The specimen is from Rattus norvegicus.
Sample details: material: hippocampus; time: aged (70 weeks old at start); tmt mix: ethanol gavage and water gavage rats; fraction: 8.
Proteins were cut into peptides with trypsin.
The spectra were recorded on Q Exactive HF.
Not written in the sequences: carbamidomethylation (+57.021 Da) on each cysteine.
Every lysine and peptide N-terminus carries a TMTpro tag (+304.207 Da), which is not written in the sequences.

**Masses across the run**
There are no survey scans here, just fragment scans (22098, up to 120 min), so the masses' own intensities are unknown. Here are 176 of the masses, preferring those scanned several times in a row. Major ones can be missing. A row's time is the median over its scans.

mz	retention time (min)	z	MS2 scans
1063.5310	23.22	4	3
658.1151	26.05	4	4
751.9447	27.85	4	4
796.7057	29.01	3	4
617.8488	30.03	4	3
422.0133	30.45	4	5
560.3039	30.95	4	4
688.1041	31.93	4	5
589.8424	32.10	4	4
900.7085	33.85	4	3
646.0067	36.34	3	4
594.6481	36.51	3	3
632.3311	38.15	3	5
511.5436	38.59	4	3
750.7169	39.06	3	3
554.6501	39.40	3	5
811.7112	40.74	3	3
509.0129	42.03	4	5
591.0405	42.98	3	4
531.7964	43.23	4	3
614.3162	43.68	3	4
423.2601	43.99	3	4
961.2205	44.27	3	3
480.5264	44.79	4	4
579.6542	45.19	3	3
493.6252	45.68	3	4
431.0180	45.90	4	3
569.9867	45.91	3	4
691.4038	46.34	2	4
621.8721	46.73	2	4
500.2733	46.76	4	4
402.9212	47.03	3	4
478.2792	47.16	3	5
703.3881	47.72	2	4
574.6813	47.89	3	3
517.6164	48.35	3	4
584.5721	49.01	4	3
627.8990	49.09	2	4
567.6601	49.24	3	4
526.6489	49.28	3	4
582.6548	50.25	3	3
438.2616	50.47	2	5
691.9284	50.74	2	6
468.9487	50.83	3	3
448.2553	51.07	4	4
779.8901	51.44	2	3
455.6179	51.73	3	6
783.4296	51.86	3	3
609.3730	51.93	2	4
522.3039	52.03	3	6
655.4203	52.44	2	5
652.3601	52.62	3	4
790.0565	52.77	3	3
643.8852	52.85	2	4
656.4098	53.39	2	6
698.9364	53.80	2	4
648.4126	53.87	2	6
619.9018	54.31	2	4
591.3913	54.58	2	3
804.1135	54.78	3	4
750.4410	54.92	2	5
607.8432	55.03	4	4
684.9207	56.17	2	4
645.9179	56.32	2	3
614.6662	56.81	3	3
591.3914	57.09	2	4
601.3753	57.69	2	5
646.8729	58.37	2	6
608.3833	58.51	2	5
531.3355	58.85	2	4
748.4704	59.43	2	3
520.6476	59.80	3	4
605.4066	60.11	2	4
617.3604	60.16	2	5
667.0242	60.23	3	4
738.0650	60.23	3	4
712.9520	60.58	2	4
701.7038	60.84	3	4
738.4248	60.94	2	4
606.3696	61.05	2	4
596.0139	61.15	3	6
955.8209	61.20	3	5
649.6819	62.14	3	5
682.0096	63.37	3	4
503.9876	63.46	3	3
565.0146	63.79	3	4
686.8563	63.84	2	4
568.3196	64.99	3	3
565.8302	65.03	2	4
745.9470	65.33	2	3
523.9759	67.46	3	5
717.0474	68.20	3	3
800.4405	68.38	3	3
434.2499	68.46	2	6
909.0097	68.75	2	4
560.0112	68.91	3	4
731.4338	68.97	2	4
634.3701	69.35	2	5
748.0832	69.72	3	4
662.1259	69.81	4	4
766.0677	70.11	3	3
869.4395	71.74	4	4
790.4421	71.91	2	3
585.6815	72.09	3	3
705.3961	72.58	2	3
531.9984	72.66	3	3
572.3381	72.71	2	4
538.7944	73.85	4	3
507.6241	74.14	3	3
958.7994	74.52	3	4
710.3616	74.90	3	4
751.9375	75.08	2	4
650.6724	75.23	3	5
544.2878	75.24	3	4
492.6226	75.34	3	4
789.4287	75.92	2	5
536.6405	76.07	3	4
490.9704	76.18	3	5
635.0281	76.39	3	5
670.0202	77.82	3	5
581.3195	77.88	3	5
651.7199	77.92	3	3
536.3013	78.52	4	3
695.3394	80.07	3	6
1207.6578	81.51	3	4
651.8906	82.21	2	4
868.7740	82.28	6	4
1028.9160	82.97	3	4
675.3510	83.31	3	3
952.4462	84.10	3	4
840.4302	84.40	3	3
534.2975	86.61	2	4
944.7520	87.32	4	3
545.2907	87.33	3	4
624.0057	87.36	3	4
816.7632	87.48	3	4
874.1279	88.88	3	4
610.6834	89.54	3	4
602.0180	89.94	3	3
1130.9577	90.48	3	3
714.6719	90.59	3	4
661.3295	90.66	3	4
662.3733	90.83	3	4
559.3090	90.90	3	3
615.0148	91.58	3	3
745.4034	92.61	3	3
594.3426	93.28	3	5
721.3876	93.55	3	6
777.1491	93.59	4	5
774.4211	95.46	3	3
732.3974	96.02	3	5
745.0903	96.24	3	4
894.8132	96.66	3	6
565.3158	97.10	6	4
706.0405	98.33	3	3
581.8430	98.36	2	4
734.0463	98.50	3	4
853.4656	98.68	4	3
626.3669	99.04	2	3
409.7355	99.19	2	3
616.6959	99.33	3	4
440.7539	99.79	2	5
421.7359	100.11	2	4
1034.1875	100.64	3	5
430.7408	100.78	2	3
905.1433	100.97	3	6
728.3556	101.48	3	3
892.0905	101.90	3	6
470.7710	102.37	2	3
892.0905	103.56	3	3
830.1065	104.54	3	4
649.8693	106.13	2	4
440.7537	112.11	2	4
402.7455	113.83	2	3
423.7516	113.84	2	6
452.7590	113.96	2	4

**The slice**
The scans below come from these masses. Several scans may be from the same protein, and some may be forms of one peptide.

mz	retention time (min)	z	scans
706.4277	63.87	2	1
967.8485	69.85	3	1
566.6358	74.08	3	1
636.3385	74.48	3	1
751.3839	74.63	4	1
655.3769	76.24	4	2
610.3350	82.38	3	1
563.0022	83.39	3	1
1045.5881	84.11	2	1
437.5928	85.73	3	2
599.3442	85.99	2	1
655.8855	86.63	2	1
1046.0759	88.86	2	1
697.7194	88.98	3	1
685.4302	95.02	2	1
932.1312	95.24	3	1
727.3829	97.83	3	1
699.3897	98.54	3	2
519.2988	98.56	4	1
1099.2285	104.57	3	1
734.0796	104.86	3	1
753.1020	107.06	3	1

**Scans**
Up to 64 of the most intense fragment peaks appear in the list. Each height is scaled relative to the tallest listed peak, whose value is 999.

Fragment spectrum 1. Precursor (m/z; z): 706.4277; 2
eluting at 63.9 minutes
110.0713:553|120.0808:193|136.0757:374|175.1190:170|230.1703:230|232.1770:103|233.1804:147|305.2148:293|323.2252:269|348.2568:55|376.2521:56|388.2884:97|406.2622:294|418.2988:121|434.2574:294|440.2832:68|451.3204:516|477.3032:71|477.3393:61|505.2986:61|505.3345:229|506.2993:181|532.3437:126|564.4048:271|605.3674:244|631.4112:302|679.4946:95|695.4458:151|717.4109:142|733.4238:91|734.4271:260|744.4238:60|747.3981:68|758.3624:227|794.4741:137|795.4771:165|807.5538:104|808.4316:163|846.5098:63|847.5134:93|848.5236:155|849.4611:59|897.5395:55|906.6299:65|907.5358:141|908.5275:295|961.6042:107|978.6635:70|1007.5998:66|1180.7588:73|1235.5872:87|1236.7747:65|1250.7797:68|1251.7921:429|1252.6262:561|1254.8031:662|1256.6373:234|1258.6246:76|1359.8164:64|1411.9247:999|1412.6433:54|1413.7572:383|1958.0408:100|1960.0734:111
Interpretation: TVPDMLK
Match probability: 90%
Marked peaks: whole tag at 305.21; b1 at 406.26; y1 at 451.32; a2 at 477.34; b2 at 505.33; y2 at 564.40; y3 at 695.45; b4 at 717.41

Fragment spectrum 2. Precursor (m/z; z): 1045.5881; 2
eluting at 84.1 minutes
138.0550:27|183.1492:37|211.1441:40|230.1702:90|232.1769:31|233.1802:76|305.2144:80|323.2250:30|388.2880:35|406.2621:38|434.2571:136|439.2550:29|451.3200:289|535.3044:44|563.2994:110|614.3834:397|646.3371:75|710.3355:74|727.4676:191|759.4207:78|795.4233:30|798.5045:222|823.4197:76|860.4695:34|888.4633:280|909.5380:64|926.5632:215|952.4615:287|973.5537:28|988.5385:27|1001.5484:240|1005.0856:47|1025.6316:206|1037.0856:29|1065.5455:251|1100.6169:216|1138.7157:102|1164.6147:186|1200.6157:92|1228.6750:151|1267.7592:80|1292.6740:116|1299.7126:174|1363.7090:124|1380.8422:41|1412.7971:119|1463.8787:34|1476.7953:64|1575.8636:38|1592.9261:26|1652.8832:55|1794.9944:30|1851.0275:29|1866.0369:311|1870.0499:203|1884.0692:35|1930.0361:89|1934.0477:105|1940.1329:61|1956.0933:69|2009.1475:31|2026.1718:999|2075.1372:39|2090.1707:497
Interpretation: EEM(ox)LEIVQAIYK
Match probability: 99%
Marked peaks: whole tag at 305.21; a1 at 406.26; b1 at 434.26; y1 at 451.32; a2 at 535.30; b2 at 563.30; y2 at 614.38; b3-CH4SO at 646.34; b3 at 710.34; y3 at 727.47; b4-CH4SO at 759.42; a4 at 795.42; y4 at 798.50; b4 at 823.42; b5-CH4SO at 888.46; y5-NH3 at 909.54; y5 at 926.56; b5 at 952.46; b6-CH4SO at 1001.55; y6 at 1025.63; b6 at 1065.55; b7-CH4SO at 1100.62; y7 at 1138.72; b7 at 1164.61; b8-CH4SO at 1228.68; y8 at 1267.76; b8 at 1292.67; b9-CH4SO at 1299.71; b9 at 1363.71; y9 at 1380.84; b10-CH4SO at 1412.80; y10-CH4SO at 1463.88; b10 at 1476.80; b11-CH4SO at 1575.86; y11-CH4SO at 1592.93; prec at 2090.17

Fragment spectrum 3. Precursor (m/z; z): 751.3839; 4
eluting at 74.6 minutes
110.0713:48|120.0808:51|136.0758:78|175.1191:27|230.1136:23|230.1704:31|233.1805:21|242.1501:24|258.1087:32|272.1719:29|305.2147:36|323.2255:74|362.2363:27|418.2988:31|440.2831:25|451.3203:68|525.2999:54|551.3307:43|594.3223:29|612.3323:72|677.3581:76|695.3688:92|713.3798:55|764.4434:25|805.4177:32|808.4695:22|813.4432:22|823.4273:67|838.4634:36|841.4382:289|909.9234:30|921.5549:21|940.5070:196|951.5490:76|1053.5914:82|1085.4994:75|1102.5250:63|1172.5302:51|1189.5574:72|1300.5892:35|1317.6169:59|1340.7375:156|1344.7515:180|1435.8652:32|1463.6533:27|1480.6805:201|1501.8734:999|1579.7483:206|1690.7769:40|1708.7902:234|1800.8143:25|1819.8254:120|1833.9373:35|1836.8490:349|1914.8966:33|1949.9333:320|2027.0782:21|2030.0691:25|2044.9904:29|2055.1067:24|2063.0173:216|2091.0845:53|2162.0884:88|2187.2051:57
Interpretation: GYSTQVLLQEVYQSPCTMGQRPR
Match probability: 99%
Marked peaks: imm. Y at 136.08; y1 at 175.12; int TQ at 230.11; int LQ at 242.15; int QE at 258.11; y2 at 272.17; whole tag at 305.21; b1 at 362.24; b2 at 525.30; b3-H2O at 594.32; b3 at 612.33; b4-H2O at 695.37; b4 at 713.38; a5 at 813.44; b5-H2O at 823.43; b5 at 841.44; y15-H2O++ at 909.92; b6 at 940.51; b7 at 1053.59; y9-NH3 at 1085.50; y9 at 1102.53; y10-NH3 at 1172.53; y10 at 1189.56; y11-NH3 at 1300.59; y11 at 1317.62; y12-NH3 at 1463.65; y12 at 1480.68; y13 at 1579.75; y14-H2O at 1690.78; y14 at 1708.79; y15-NH3 at 1819.83; y15 at 1836.85; y16 at 1949.93; y17-H2O at 2044.99; y17 at 2063.02; y18 at 2162.09

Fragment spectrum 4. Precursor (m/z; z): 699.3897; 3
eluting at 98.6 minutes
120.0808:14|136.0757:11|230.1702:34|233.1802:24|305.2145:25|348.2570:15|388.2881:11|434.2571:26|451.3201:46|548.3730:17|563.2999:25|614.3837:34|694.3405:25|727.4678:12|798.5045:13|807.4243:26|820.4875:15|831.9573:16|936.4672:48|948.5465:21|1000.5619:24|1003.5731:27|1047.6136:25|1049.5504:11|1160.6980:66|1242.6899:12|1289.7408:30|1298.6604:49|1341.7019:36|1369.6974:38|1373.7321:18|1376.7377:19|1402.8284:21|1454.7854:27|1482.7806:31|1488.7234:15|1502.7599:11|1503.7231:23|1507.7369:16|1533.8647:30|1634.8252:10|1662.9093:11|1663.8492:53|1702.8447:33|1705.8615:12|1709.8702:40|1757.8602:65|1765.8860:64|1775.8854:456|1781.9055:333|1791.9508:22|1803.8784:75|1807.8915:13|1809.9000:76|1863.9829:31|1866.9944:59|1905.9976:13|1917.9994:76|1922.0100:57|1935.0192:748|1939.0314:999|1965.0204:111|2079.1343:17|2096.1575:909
Interpretation: unidentified

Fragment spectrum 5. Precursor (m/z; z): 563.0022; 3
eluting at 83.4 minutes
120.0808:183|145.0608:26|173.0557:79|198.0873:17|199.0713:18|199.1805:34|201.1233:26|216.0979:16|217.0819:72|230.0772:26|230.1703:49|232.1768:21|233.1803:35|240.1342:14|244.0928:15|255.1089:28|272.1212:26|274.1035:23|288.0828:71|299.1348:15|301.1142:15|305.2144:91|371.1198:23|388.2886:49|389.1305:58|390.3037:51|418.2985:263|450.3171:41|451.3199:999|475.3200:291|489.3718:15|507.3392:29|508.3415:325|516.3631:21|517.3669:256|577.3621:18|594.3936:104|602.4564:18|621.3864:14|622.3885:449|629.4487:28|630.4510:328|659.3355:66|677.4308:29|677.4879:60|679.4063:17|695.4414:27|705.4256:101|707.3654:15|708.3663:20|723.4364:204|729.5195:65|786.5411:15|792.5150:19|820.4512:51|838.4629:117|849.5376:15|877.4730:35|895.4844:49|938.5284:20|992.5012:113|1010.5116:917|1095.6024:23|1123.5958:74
Interpretation: LGFTDGDLLK
Match probability: 99%
Marked peaks: imm. F at 120.08; int DG-CO at 145.06; int DG at 173.06; int TD-H2O at 199.07; int TD at 217.08; int TDG at 274.10; int DGD at 288.08; whole tag at 305.21; int TDGD at 389.13; a1 at 390.30; b1 at 418.30; y1 at 451.32; b2 at 475.32; a3 at 594.39; b3 at 622.39; y3 at 677.49; a4 at 695.44; b4-H2O at 705.43; b4 at 723.44; y4 at 792.52; b5-H2O at 820.45; b5 at 838.46; y5 at 849.54; b6-H2O at 877.47; b6 at 895.48; b7-H2O at 992.50; b7 at 1010.51; a8 at 1095.60; b8 at 1123.60

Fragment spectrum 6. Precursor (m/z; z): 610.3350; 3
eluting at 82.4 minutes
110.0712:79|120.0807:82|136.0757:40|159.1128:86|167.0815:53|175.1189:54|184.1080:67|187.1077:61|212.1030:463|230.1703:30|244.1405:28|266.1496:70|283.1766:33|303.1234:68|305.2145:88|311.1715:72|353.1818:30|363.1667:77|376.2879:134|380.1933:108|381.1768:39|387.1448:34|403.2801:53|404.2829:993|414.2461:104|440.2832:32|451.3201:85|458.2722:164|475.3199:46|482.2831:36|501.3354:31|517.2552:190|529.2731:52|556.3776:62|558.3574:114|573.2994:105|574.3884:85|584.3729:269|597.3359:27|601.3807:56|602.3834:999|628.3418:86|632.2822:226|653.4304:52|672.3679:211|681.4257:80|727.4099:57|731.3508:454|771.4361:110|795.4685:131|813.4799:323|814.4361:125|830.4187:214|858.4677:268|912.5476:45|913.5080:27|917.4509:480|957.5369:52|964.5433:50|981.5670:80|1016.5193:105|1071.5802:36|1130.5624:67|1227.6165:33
Interpretation: unidentified

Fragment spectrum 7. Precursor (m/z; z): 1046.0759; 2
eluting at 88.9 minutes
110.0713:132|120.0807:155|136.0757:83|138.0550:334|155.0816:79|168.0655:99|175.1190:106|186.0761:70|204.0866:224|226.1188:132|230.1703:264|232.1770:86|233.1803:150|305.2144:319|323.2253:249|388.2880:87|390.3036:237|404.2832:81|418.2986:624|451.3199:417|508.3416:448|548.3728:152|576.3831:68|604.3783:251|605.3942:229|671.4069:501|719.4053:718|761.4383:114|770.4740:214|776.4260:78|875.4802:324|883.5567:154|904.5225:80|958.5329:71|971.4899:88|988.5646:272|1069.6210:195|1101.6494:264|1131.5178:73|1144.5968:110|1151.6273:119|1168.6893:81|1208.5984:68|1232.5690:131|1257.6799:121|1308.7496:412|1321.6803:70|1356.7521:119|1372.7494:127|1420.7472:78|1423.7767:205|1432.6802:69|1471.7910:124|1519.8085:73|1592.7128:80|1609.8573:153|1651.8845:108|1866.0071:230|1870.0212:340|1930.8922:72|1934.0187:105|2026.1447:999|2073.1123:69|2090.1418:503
Interpretation: IWN(deam)GM(ox)VGELVYGK
Match probability: 99%
Marked peaks: imm. Y at 136.08; whole tag at 305.21; a1 at 390.30; b1 at 418.30; y1 at 451.32; y2 at 508.34; a2 at 576.38; b2 at 604.38; y3 at 671.41; b3 at 719.41; y4 at 770.47; b4 at 776.43; y5 at 883.56; b6-CH4SO at 958.53; y7 at 1069.62; b8-CH4SO at 1144.60; y8 at 1168.69; b8 at 1208.60; b9-CH4SO at 1257.68; y10-CH4SO at 1308.75; b9 at 1321.68; b10-CH4SO at 1356.75; y10 at 1372.75; b10 at 1420.75; y11-CH4SO at 1423.78; b11-CH4SO at 1519.81; y12-CH4SO at 1609.86

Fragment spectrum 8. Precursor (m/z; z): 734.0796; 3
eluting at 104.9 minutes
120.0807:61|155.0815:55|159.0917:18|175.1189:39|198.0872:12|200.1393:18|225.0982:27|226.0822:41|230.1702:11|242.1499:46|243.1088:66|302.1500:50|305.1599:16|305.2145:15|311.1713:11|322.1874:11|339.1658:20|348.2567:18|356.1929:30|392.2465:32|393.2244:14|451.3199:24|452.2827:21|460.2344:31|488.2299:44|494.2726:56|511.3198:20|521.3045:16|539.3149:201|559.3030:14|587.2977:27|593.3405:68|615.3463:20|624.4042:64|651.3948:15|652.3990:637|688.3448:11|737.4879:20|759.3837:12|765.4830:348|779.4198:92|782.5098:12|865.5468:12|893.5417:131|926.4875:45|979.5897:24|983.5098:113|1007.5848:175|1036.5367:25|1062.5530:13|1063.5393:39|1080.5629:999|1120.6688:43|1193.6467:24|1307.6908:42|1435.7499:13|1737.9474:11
Interpretation: SFIIQNIPGFWVTAFR
Match probability: 99%
Marked peaks: imm. F at 120.08; int PG at 155.08; imm. W at 159.09; y1 at 175.12; int IQ at 242.15; int QN at 243.11; int PGF at 302.15; y2-NH3 at 305.16; whole tag at 305.21; y2 at 322.19; int IQN at 356.19; b1 at 392.25; y3 at 393.22; int PGFW at 488.23; y4 at 494.27; a2 at 511.32; b2-H2O at 521.30; b2 at 539.31; int PGFWV at 587.30; y5 at 593.34; a3 at 624.40; b3 at 652.40; int PGFWVT at 688.34; a4 at 737.49; b4 at 765.48; y6 at 779.42; a5 at 865.55; b5 at 893.54; y7 at 926.49; a6 at 979.59; y8 at 983.51; b6 at 1007.58; y9-H2O at 1062.55; y9-NH3 at 1063.54; y9 at 1080.56; b7 at 1120.67; y10 at 1193.65; y11 at 1307.69; y12 at 1435.75

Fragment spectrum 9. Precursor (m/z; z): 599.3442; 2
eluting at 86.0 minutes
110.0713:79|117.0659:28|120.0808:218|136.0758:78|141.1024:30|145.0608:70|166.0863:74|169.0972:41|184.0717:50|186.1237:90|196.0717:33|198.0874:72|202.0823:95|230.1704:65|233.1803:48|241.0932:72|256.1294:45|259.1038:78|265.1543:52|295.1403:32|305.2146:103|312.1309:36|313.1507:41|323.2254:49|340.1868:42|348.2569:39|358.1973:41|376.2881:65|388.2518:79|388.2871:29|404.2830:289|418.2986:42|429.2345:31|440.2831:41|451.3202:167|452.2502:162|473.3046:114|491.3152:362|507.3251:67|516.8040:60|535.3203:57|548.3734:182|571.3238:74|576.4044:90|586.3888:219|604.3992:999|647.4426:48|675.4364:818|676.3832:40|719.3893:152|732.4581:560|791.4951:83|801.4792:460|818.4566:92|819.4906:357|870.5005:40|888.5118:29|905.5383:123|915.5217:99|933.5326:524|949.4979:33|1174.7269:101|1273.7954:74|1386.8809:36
Interpretation: VSLAGSNVF
Match probability: 99%
Marked peaks: int GS-CO at 117.07; imm. F at 120.08; int GS at 145.06; y1 at 166.09; int SN-H2O at 184.07; int SN at 202.08; int GSN-H2O at 241.09; int GSN at 259.10; y2 at 265.15; whole tag at 305.21; a1 at 376.29; b1 at 404.28; b2-H2O at 473.30; b2 at 491.32; a3 at 576.40; b3-H2O at 586.39; b3 at 604.40; a4 at 647.44; b4 at 675.44; b5 at 732.46; a6 at 791.50; b6-H2O at 801.48; b6 at 819.49; a7 at 905.54; b7-H2O at 915.52; b7 at 933.53

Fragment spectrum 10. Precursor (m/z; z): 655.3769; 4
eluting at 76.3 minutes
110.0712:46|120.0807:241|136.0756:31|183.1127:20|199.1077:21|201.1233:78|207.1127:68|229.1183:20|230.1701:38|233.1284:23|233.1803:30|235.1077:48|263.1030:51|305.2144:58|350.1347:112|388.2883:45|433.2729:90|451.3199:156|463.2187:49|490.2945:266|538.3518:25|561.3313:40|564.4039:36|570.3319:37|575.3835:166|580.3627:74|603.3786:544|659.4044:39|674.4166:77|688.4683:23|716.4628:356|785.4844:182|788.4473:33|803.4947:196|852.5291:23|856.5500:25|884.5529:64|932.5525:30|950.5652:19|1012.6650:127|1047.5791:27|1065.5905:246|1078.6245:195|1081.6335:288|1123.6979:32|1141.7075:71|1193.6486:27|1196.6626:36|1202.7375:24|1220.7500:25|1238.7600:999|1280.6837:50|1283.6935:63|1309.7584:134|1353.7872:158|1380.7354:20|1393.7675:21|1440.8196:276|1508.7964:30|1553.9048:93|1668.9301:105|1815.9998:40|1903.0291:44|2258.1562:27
Interpretation: QGILSFDLSDPEKEK
Match probability: 99%
Marked peaks: imm. F at 120.08; int LS-H2O at 183.11; int LS at 201.12; int SF-CO at 207.11; int DL at 229.12; int SF at 235.11; int FD at 263.10; whole tag at 305.21; int SFD at 350.13; b1 at 433.27; y1 at 451.32; int LSFD at 463.22; b2 at 490.29; a3 at 575.38; y2 at 580.36; b3 at 603.38; int PEK at 659.40; a4 at 688.47; b4 at 716.46; b5-H2O at 785.48; int PEKE at 788.45; b5 at 803.49; b6-H2O at 932.55; b6 at 950.57; y3 at 1012.67; b7-H2O at 1047.58; b7 at 1065.59; y4-H2O at 1123.70; y4 at 1141.71; y5-H2O at 1220.75; y5 at 1238.76; y6 at 1353.79; b10 at 1380.74; y7 at 1440.82; y8 at 1553.90; y9 at 1668.93; y10 at 1816.00; y11 at 1903.03

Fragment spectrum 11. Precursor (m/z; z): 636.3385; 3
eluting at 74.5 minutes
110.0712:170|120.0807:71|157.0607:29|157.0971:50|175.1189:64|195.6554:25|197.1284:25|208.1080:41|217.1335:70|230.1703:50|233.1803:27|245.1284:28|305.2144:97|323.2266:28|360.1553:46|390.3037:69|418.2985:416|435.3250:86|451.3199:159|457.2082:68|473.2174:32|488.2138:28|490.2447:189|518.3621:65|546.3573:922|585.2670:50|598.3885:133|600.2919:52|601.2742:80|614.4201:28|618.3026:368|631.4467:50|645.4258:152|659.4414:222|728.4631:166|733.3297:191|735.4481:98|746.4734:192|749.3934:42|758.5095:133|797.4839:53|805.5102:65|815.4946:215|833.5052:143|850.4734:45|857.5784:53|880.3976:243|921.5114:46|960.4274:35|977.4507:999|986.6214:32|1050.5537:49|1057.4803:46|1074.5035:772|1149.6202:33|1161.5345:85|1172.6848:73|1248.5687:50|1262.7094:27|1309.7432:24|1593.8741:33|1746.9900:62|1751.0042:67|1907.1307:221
Interpretation: LQISSPPFDQPMSR
Match probability: 99%
Marked peaks: imm. F at 120.08; y1 at 175.12; int PF-CO at 217.13; int PF at 245.13; whole tag at 305.21; int PFD at 360.16; a1 at 390.30; b1 at 418.30; int PPFD at 457.21; y4-NH3 at 473.22; int PFDQ at 488.21; y4 at 490.24; a2 at 518.36; b2 at 546.36; int PPFDQ at 585.27; y5-H2O at 600.29; y5-NH3 at 601.27; y5 at 618.30; a3 at 631.45; b3 at 659.44; b4-H2O at 728.46; y6 at 733.33; b4 at 746.47; a5 at 805.51; b5-H2O at 815.49; b5 at 833.51; y7 at 880.40; y8-NH3 at 960.43; y8 at 977.45; y9-NH3 at 1057.48; y9 at 1074.50; y10 at 1161.53; y11 at 1248.57

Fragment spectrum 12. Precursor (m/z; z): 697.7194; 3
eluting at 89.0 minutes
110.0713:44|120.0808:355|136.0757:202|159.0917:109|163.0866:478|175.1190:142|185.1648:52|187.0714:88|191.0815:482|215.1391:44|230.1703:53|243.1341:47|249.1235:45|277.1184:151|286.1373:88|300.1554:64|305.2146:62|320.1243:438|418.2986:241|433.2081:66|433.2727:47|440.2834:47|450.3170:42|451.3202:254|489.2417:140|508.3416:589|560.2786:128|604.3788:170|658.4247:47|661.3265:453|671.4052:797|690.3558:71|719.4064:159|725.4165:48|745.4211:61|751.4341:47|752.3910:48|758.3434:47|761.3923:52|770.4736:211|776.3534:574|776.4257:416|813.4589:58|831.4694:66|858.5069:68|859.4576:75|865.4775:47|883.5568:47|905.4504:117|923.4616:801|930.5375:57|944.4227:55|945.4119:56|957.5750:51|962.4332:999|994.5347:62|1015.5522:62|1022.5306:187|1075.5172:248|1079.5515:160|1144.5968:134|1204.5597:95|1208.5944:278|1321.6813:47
The same neutral mass as scan 7, in a different charge state and at about the same time. The peaks in common include that scan's b4, b8, b9, y1, y2, y3, y4 and y5.
Interpretation: IWN(deam)GM(ox)VGELVYGK
Match probability: 99%
Marked peaks: imm. Y at 136.08; imm. W at 159.09; int GE at 187.07; int EL-CO at 215.14; int EL at 243.13; int VGE at 286.14; int GEL at 300.16; whole tag at 305.21; b1 at 418.30; y1 at 451.32; y2 at 508.34; b2 at 604.38; y3 at 671.41; b3 at 719.41; y4 at 770.47; b4 at 776.43; b5-CH4SO at 859.46; y5 at 883.56; b5-H2O at 905.45; b5 at 923.46; a6 at 994.53; b7-CH4SO at 1015.55; b6 at 1022.53; b7 at 1079.55; b8-CH4SO at 1144.60; b8 at 1208.59; b9 at 1321.68

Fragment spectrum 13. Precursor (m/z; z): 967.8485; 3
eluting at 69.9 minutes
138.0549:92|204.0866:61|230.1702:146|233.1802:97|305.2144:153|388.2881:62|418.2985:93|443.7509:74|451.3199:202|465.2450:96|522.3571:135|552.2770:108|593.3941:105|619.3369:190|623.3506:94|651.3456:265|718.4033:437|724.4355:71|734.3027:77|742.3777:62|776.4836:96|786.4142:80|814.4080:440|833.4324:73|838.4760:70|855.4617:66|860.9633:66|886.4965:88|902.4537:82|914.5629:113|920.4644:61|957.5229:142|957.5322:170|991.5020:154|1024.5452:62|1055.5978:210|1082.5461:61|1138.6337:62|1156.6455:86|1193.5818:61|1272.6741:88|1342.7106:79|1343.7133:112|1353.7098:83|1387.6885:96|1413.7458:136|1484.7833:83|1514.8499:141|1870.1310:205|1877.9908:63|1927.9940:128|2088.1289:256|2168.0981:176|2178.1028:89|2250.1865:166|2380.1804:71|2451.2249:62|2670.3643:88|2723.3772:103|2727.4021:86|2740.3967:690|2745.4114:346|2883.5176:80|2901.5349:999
Interpretation: CSVYPLTFDKN(deam)ENMAAK
Match probability: 90%
Close rivals: CSVYPLTFDKNEN(deam)MAAK, 5%
The site of the modification is ambiguous.
Marked peaks, assuming the first: whole tag at 305.21; y1 at 451.32; b1 at 465.25; y2 at 522.36; b2 at 552.28; y3 at 593.39; a3 at 623.35; b3 at 651.35; y4 at 724.44; a4 at 786.41; b4 at 814.41; y5 at 838.48; b6 at 1024.55; y7 at 1082.55; b9 at 1387.69; y8 at 1514.85; y11 at 1877.99; y13 at 2088.13; b13 at 2178.10; b15 at 2380.18; b16 at 2451.22; prec at 2901.53

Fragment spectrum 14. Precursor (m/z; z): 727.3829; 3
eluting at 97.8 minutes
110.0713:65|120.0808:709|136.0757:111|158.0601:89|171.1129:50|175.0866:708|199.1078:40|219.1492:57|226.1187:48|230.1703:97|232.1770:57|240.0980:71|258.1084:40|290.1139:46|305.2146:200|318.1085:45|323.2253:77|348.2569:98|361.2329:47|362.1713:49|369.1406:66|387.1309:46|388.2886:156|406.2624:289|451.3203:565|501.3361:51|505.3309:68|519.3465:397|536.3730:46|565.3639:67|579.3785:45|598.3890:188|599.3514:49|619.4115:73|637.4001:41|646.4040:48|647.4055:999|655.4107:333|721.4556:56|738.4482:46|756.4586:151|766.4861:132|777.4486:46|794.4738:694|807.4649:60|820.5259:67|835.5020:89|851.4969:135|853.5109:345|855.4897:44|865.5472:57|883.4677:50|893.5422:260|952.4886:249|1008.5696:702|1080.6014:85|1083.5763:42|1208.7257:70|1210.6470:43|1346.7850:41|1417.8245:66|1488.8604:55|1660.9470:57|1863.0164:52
Interpretation: unassigned

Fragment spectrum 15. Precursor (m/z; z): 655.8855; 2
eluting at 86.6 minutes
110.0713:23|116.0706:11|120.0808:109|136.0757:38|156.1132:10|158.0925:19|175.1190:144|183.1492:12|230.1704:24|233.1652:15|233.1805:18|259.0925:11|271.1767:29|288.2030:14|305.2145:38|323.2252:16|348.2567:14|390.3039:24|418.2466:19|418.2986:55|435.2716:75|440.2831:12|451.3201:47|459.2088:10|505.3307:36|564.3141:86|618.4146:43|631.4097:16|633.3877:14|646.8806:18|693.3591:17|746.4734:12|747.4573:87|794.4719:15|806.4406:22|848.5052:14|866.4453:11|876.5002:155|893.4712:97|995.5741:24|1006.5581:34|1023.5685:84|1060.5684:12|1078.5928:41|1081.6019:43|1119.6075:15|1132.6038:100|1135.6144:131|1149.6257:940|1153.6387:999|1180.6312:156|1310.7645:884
Interpretation: LSLEEFIR
Match probability: 99%
Marked peaks: imm. F at 120.08; y1-NH3 at 158.09; y1 at 175.12; y2-NH3 at 271.18; y2 at 288.20; whole tag at 305.21; a1 at 390.30; y3-NH3 at 418.25; b1 at 418.30; y3 at 435.27; int SLEE at 459.21; b2 at 505.33; y4 at 564.31; b3 at 618.41; prec-H2O++ at 646.88; y5 at 693.36; b4 at 747.46; y6 at 806.44; a5 at 848.51; b5 at 876.50; y7 at 893.47; a6 at 995.57; b6 at 1023.57; prec at 1310.76

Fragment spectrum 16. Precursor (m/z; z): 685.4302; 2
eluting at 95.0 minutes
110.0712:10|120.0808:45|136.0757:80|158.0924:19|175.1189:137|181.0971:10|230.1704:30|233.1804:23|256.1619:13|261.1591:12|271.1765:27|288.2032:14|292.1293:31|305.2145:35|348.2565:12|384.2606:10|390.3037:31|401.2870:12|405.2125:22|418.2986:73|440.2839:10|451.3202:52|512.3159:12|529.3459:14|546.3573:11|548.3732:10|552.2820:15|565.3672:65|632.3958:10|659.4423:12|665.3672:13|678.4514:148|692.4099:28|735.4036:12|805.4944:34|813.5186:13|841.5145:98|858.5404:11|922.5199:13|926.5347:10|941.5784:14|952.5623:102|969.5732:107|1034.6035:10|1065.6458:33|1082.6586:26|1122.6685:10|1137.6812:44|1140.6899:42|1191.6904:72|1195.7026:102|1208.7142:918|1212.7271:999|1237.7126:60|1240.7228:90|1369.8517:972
Interpretation: LFLYQILR
Match probability: 99%
Marked peaks: imm. F at 120.08; imm. Y at 136.08; y1-NH3 at 158.09; y1 at 175.12; y2-NH3 at 271.18; y2 at 288.20; whole tag at 305.21; y3-NH3 at 384.26; a1 at 390.30; y3 at 401.29; int LYQ at 405.21; b1 at 418.30; y4-NH3 at 512.32; y4 at 529.35; int FLYQ at 552.28; b2 at 565.37; b3 at 678.45; y5 at 692.41; y6 at 805.49; a4 at 813.52; b4 at 841.51; a5 at 941.58; y7 at 952.56; b5 at 969.57; b6 at 1082.66; prec at 1369.85

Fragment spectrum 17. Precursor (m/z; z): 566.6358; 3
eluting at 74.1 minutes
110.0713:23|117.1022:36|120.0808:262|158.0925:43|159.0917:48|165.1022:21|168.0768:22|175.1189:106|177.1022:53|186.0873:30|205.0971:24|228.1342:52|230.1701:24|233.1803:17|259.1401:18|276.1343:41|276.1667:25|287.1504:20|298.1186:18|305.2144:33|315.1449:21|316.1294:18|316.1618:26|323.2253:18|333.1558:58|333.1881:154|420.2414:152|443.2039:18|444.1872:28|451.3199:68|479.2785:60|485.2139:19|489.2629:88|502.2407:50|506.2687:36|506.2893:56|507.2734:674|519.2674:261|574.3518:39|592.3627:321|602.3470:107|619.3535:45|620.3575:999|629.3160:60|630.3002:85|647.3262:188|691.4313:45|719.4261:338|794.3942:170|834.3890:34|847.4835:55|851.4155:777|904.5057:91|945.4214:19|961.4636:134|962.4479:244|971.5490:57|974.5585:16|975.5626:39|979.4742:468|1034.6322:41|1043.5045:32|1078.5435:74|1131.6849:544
Interpretation: DSIVQGFQWGTR
Match probability: 99%
Marked peaks: imm. F at 120.08; y1-NH3 at 158.09; imm. W at 159.09; y1 at 175.12; int GF-CO at 177.10; int QG at 186.09; int GF at 205.10; int VQ at 228.13; y2-NH3 at 259.14; int FQ at 276.13; y2 at 276.17; int QW-CO at 287.15; whole tag at 305.21; int QW at 315.14; y3-NH3 at 316.16; int QGF at 333.16; y3 at 333.19; b1 at 420.24; a2 at 479.28; b2-H2O at 489.26; y4-NH3 at 502.24; b2 at 507.27; y4 at 519.27; a3 at 592.36; b3-H2O at 602.35; b3 at 620.36; y5-H2O at 629.32; y5-NH3 at 630.30; y5 at 647.33; a4 at 691.43; b4 at 719.43; y6 at 794.39; y7-NH3 at 834.39; b5 at 847.48; y7 at 851.42; b6 at 904.51; y8-H2O at 961.46; y8-NH3 at 962.45; y8 at 979.47; y9 at 1078.54

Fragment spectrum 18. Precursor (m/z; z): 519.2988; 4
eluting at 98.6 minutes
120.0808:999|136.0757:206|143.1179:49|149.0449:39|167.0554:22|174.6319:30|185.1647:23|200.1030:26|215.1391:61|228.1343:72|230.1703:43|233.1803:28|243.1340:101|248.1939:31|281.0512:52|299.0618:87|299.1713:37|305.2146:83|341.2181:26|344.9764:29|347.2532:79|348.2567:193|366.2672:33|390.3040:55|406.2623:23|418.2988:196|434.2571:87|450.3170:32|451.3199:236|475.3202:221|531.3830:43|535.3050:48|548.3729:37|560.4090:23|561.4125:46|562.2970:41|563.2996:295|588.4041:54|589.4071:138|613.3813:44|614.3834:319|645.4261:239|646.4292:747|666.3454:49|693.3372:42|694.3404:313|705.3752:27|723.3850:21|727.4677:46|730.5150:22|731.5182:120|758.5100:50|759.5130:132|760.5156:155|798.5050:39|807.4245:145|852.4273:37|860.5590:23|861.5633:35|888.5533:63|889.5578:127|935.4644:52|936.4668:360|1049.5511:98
Against scan 2, the neutral mass is about 16.00 Da lighter. Shared peaks include that scan's b1, b2, y1, y2, y3 and y4. Moved by the same mass: that scan's b3 to 694.34, b4 to 807.42, b5 to 936.47, b6 to 1049.55.
Interpretation: EEMLEIVQAIYK
Match probability: 99%
Marked peaks: imm. Y at 136.08; int VQA at 299.17; whole tag at 305.21; int IVQ at 341.22; a1 at 406.26; b1 at 434.26; y1 at 451.32; a2 at 535.31; b2 at 563.30; y2 at 614.38; a3 at 666.35; b3 at 694.34; y3 at 727.47; y4 at 798.51; b4 at 807.42; b5 at 936.47; b6 at 1049.55

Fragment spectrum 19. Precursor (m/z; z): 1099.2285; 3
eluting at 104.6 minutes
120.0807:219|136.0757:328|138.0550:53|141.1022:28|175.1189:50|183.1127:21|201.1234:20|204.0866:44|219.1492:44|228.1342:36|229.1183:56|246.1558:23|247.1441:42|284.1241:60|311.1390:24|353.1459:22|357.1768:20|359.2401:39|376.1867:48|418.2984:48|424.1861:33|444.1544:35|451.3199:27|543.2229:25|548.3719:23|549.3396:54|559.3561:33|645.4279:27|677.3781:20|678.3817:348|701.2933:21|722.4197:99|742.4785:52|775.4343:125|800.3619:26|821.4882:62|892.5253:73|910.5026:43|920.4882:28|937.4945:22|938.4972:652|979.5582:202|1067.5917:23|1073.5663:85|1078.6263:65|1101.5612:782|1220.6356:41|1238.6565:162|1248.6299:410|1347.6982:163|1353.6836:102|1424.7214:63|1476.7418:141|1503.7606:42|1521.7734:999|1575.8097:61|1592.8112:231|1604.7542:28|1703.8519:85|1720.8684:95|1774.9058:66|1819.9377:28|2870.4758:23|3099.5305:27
Interpretation: LMEPYYFVEVQAPADCVSAVYTVLAR
Match probability: 99%
Marked peaks: imm. F at 120.08; imm. Y at 136.08; y1 at 175.12; int TV-H2O at 183.11; int TV at 201.12; int FV-CO at 219.15; int VQ at 228.13; int VE at 229.12; y2 at 246.16; int FV at 247.14; int PAD at 284.12; int YF at 311.14; int EVQ at 357.18; y3 at 359.24; int FVE at 376.19; b1 at 418.30; int PYY at 424.19; int PADC at 444.15; int PADCV at 543.22; b2 at 549.34; y5 at 559.36; b3 at 678.38; y6 at 722.42; b4 at 775.43; y7 at 821.49; y8 at 892.53; a5 at 910.50; b5-H2O at 920.49; b5 at 938.50; y9 at 979.56; a6 at 1073.57; y10 at 1078.63; b6 at 1101.56; y11-H2O at 1220.64; y11 at 1238.66; b7 at 1248.63; b8 at 1347.70; y12 at 1353.68; y13 at 1424.72; b9 at 1476.74; y14-H2O at 1503.76; y14 at 1521.77; b10 at 1575.81; y15 at 1592.81; y16 at 1720.87; b12 at 1774.91; y17 at 1819.94

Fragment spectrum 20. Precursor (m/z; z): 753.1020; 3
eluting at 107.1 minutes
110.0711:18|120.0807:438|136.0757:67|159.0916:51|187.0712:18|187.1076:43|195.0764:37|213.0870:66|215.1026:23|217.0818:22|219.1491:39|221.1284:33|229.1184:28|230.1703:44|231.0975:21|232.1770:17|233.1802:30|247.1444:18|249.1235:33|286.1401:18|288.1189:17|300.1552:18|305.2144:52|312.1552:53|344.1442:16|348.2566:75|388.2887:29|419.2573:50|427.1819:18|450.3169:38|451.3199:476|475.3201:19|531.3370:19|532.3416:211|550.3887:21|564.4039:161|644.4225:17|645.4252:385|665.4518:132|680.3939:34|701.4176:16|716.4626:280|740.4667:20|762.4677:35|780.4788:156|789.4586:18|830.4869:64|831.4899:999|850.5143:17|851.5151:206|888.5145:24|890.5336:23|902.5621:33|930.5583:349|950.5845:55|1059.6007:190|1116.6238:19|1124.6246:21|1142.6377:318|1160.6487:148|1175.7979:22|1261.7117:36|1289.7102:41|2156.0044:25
Interpretation: NLLADVETFVADTLK
Match probability: 99%
Marked peaks: imm. F at 120.08; int AD at 187.07; int DV-CO at 187.11; int ET-H2O at 213.09; int DV at 215.10; int DT at 217.08; int FV-CO at 219.15; int TF-CO at 221.13; int VE at 229.12; int ET at 231.10; int FV at 247.14; int TF at 249.12; int ADV at 286.14; int ADT at 288.12; int LAD at 300.16; whole tag at 305.21; int DVE at 344.14; b1 at 419.26; y1 at 451.32; b2 at 532.34; y2 at 564.40; b3 at 645.43; y3 at 665.45; b4 at 716.46; y4-H2O at 762.47; y4 at 780.48; b5 at 831.49; y5 at 851.52; a6 at 902.56; b6 at 930.56; y6 at 950.58; b7 at 1059.60; b8-H2O at 1142.64; b8 at 1160.65; b9-H2O at 1289.71

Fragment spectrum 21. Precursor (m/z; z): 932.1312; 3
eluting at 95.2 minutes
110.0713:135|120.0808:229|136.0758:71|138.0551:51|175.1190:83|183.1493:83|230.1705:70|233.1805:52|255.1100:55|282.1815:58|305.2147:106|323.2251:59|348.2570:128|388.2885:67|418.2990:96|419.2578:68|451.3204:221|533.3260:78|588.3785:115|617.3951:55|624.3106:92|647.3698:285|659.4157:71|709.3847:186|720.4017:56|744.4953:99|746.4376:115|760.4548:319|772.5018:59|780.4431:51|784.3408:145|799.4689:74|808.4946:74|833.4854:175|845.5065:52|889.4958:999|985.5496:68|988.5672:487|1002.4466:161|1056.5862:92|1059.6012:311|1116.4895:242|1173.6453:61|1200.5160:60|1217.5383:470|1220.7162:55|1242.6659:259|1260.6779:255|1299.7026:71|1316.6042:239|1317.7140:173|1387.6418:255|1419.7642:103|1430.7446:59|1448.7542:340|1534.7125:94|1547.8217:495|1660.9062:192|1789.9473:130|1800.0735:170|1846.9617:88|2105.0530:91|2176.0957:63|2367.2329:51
Interpretation: IDNLEVANSFAVTNAFCSQFSR
Match probability: 99%
Marked peaks: imm. F at 120.08; y1 at 175.12; whole tag at 305.21; b1 at 418.30; b2 at 533.33; y5 at 624.31; b3 at 647.37; b4 at 760.45; y6 at 784.34; b5 at 889.50; b6 at 988.57; y8 at 1002.45; b7 at 1059.60; y9 at 1116.49; b8 at 1173.65; y10-NH3 at 1200.52; y10 at 1217.54; b9-H2O at 1242.67; b9 at 1260.68; y11 at 1316.60; y12 at 1387.64; y13 at 1534.71; b15-NH3 at 1846.96

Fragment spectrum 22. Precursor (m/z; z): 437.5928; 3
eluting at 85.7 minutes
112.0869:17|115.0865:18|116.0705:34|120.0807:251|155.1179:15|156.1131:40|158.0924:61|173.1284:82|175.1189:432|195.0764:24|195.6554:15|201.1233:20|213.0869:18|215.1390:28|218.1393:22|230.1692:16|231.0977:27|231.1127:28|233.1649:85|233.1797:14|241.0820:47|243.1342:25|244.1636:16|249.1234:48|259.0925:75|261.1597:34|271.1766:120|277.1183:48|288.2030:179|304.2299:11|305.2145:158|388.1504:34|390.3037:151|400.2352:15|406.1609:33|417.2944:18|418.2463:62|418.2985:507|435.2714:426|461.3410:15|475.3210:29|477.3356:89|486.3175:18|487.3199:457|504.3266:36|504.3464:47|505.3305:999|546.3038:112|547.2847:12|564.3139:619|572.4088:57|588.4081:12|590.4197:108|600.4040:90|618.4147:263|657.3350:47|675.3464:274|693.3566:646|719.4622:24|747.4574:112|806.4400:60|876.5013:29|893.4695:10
Same neutral mass as scan 15, at another charge. Recurring here: scan 15's b5, y1, y2, y3, y4, y5, y6 and y7.
Interpretation: LSLEEFIR
Match probability: 99%
Marked peaks: imm. R-NH3 at 112.09; imm. F at 120.08; y1-NH3 at 158.09; int SL-CO at 173.13; y1 at 175.12; int SL at 201.12; int LE-CO at 215.14; y3++ at 218.14; int EE-CO at 231.10; int FI-CO at 233.16; int EE-H2O at 241.08; int LE at 243.13; int EF-CO at 249.12; int EE at 259.09; int FI at 261.16; y2-NH3 at 271.18; int EF at 277.12; y2 at 288.20; whole tag at 305.21; int EEF-H2O at 388.15; a1 at 390.30; int EEF at 406.16; y3-NH3 at 418.25; b1 at 418.30; y3 at 435.27; a2 at 477.34; b2-H2O at 487.32; b2 at 505.33; y4-H2O at 546.30; y4-NH3 at 547.28; y4 at 564.31; a3 at 590.42; b3-H2O at 600.40; b3 at 618.41; y5-H2O at 675.35; y5 at 693.36; a4 at 719.46; b4 at 747.46; y6 at 806.44; b5 at 876.50; y7 at 893.47

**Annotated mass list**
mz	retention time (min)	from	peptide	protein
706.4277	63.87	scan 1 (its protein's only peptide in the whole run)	TVPDMLK	Tdrkh (rests on one peptide)
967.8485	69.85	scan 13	CSVYPLTFDKN(deam)ENMAAK (site uncertain)	Gnb5
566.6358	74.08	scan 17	DSIVQGFQWGTR	Eftud2
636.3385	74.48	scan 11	LQISSPPFDQPMSR	Cdk17
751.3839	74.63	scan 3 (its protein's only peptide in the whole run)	GYSTQVLLQEVYQSPCTMGQRPR	Npdc1 (rests on one peptide)
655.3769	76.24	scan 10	QGILSFDLSDPEKEK	Trappc11
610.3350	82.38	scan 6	unlabelled	-
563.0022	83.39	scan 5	LGFTDGDLLK	Gria2
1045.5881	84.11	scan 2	EEM(ox)LEIVQAIYK	Hpca
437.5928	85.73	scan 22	LSLEEFIR	Hpca (or a close relative)
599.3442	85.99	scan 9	VSLAGSNVF	Trappc11
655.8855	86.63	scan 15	LSLEEFIR	Hpca (or a close relative)
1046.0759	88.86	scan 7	IWN(deam)GM(ox)VGELVYGK	Gria2 (or a close relative)
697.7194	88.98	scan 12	IWN(deam)GM(ox)VGELVYGK	Gria2 (or a close relative)
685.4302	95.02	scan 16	LFLYQILR	Cdk17
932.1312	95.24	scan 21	IDNLEVANSFAVTNAFCSQFSR	Gria2
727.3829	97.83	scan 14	unlabelled	-
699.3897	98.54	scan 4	unlabelled	-
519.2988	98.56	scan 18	EEMLEIVQAIYK	Hpca
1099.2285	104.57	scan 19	LMEPYYFVEVQAPADCVSAVYTVLAR	Eftud2
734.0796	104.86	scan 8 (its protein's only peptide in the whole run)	SFIIQNIPGFWVTAFR	Tspyl4 (rests on one peptide)
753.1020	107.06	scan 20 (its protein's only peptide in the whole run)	NLLADVETFVADTLK	Skap2 (rests on one peptide)

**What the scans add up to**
- Scans 2, 15, 18 and 22: 2 peptides of Neuron-specific calcium-binding protein hippocalcin (Hpca, P84076). These scans cover residues 119-130 and 164-171 of its 193 residues. 1 of the peptides could also come from a close relative.
- Scans 5, 7, 12 and 21: 3 peptides of Glutamate receptor 2 (Gria2, P19491). These scans cover residues 62-83, 240-249 and 480-492 of its 883 residues. 1 of the peptides could also come from a close relative.
- Scans 9 and 10: 2 peptides of Trafficking protein particle complex subunit 11 (Trappc11, D3ZHI8). These scans cover residues 399-413 and 569-577 of its 1193 residues.
- Scans 11 and 16: 2 peptides of Cyclin-dependent kinase 17 (Cdk17, O35831). These scans cover residues 161-174 and 292-299 of its 523 residues.
- Scans 17 and 19: 2 peptides of 116 kDa U5 small nuclear ribonucleoprotein component (Eftud2, F1LM66). These scans cover residues 761-772 and 824-849 of its 969 residues.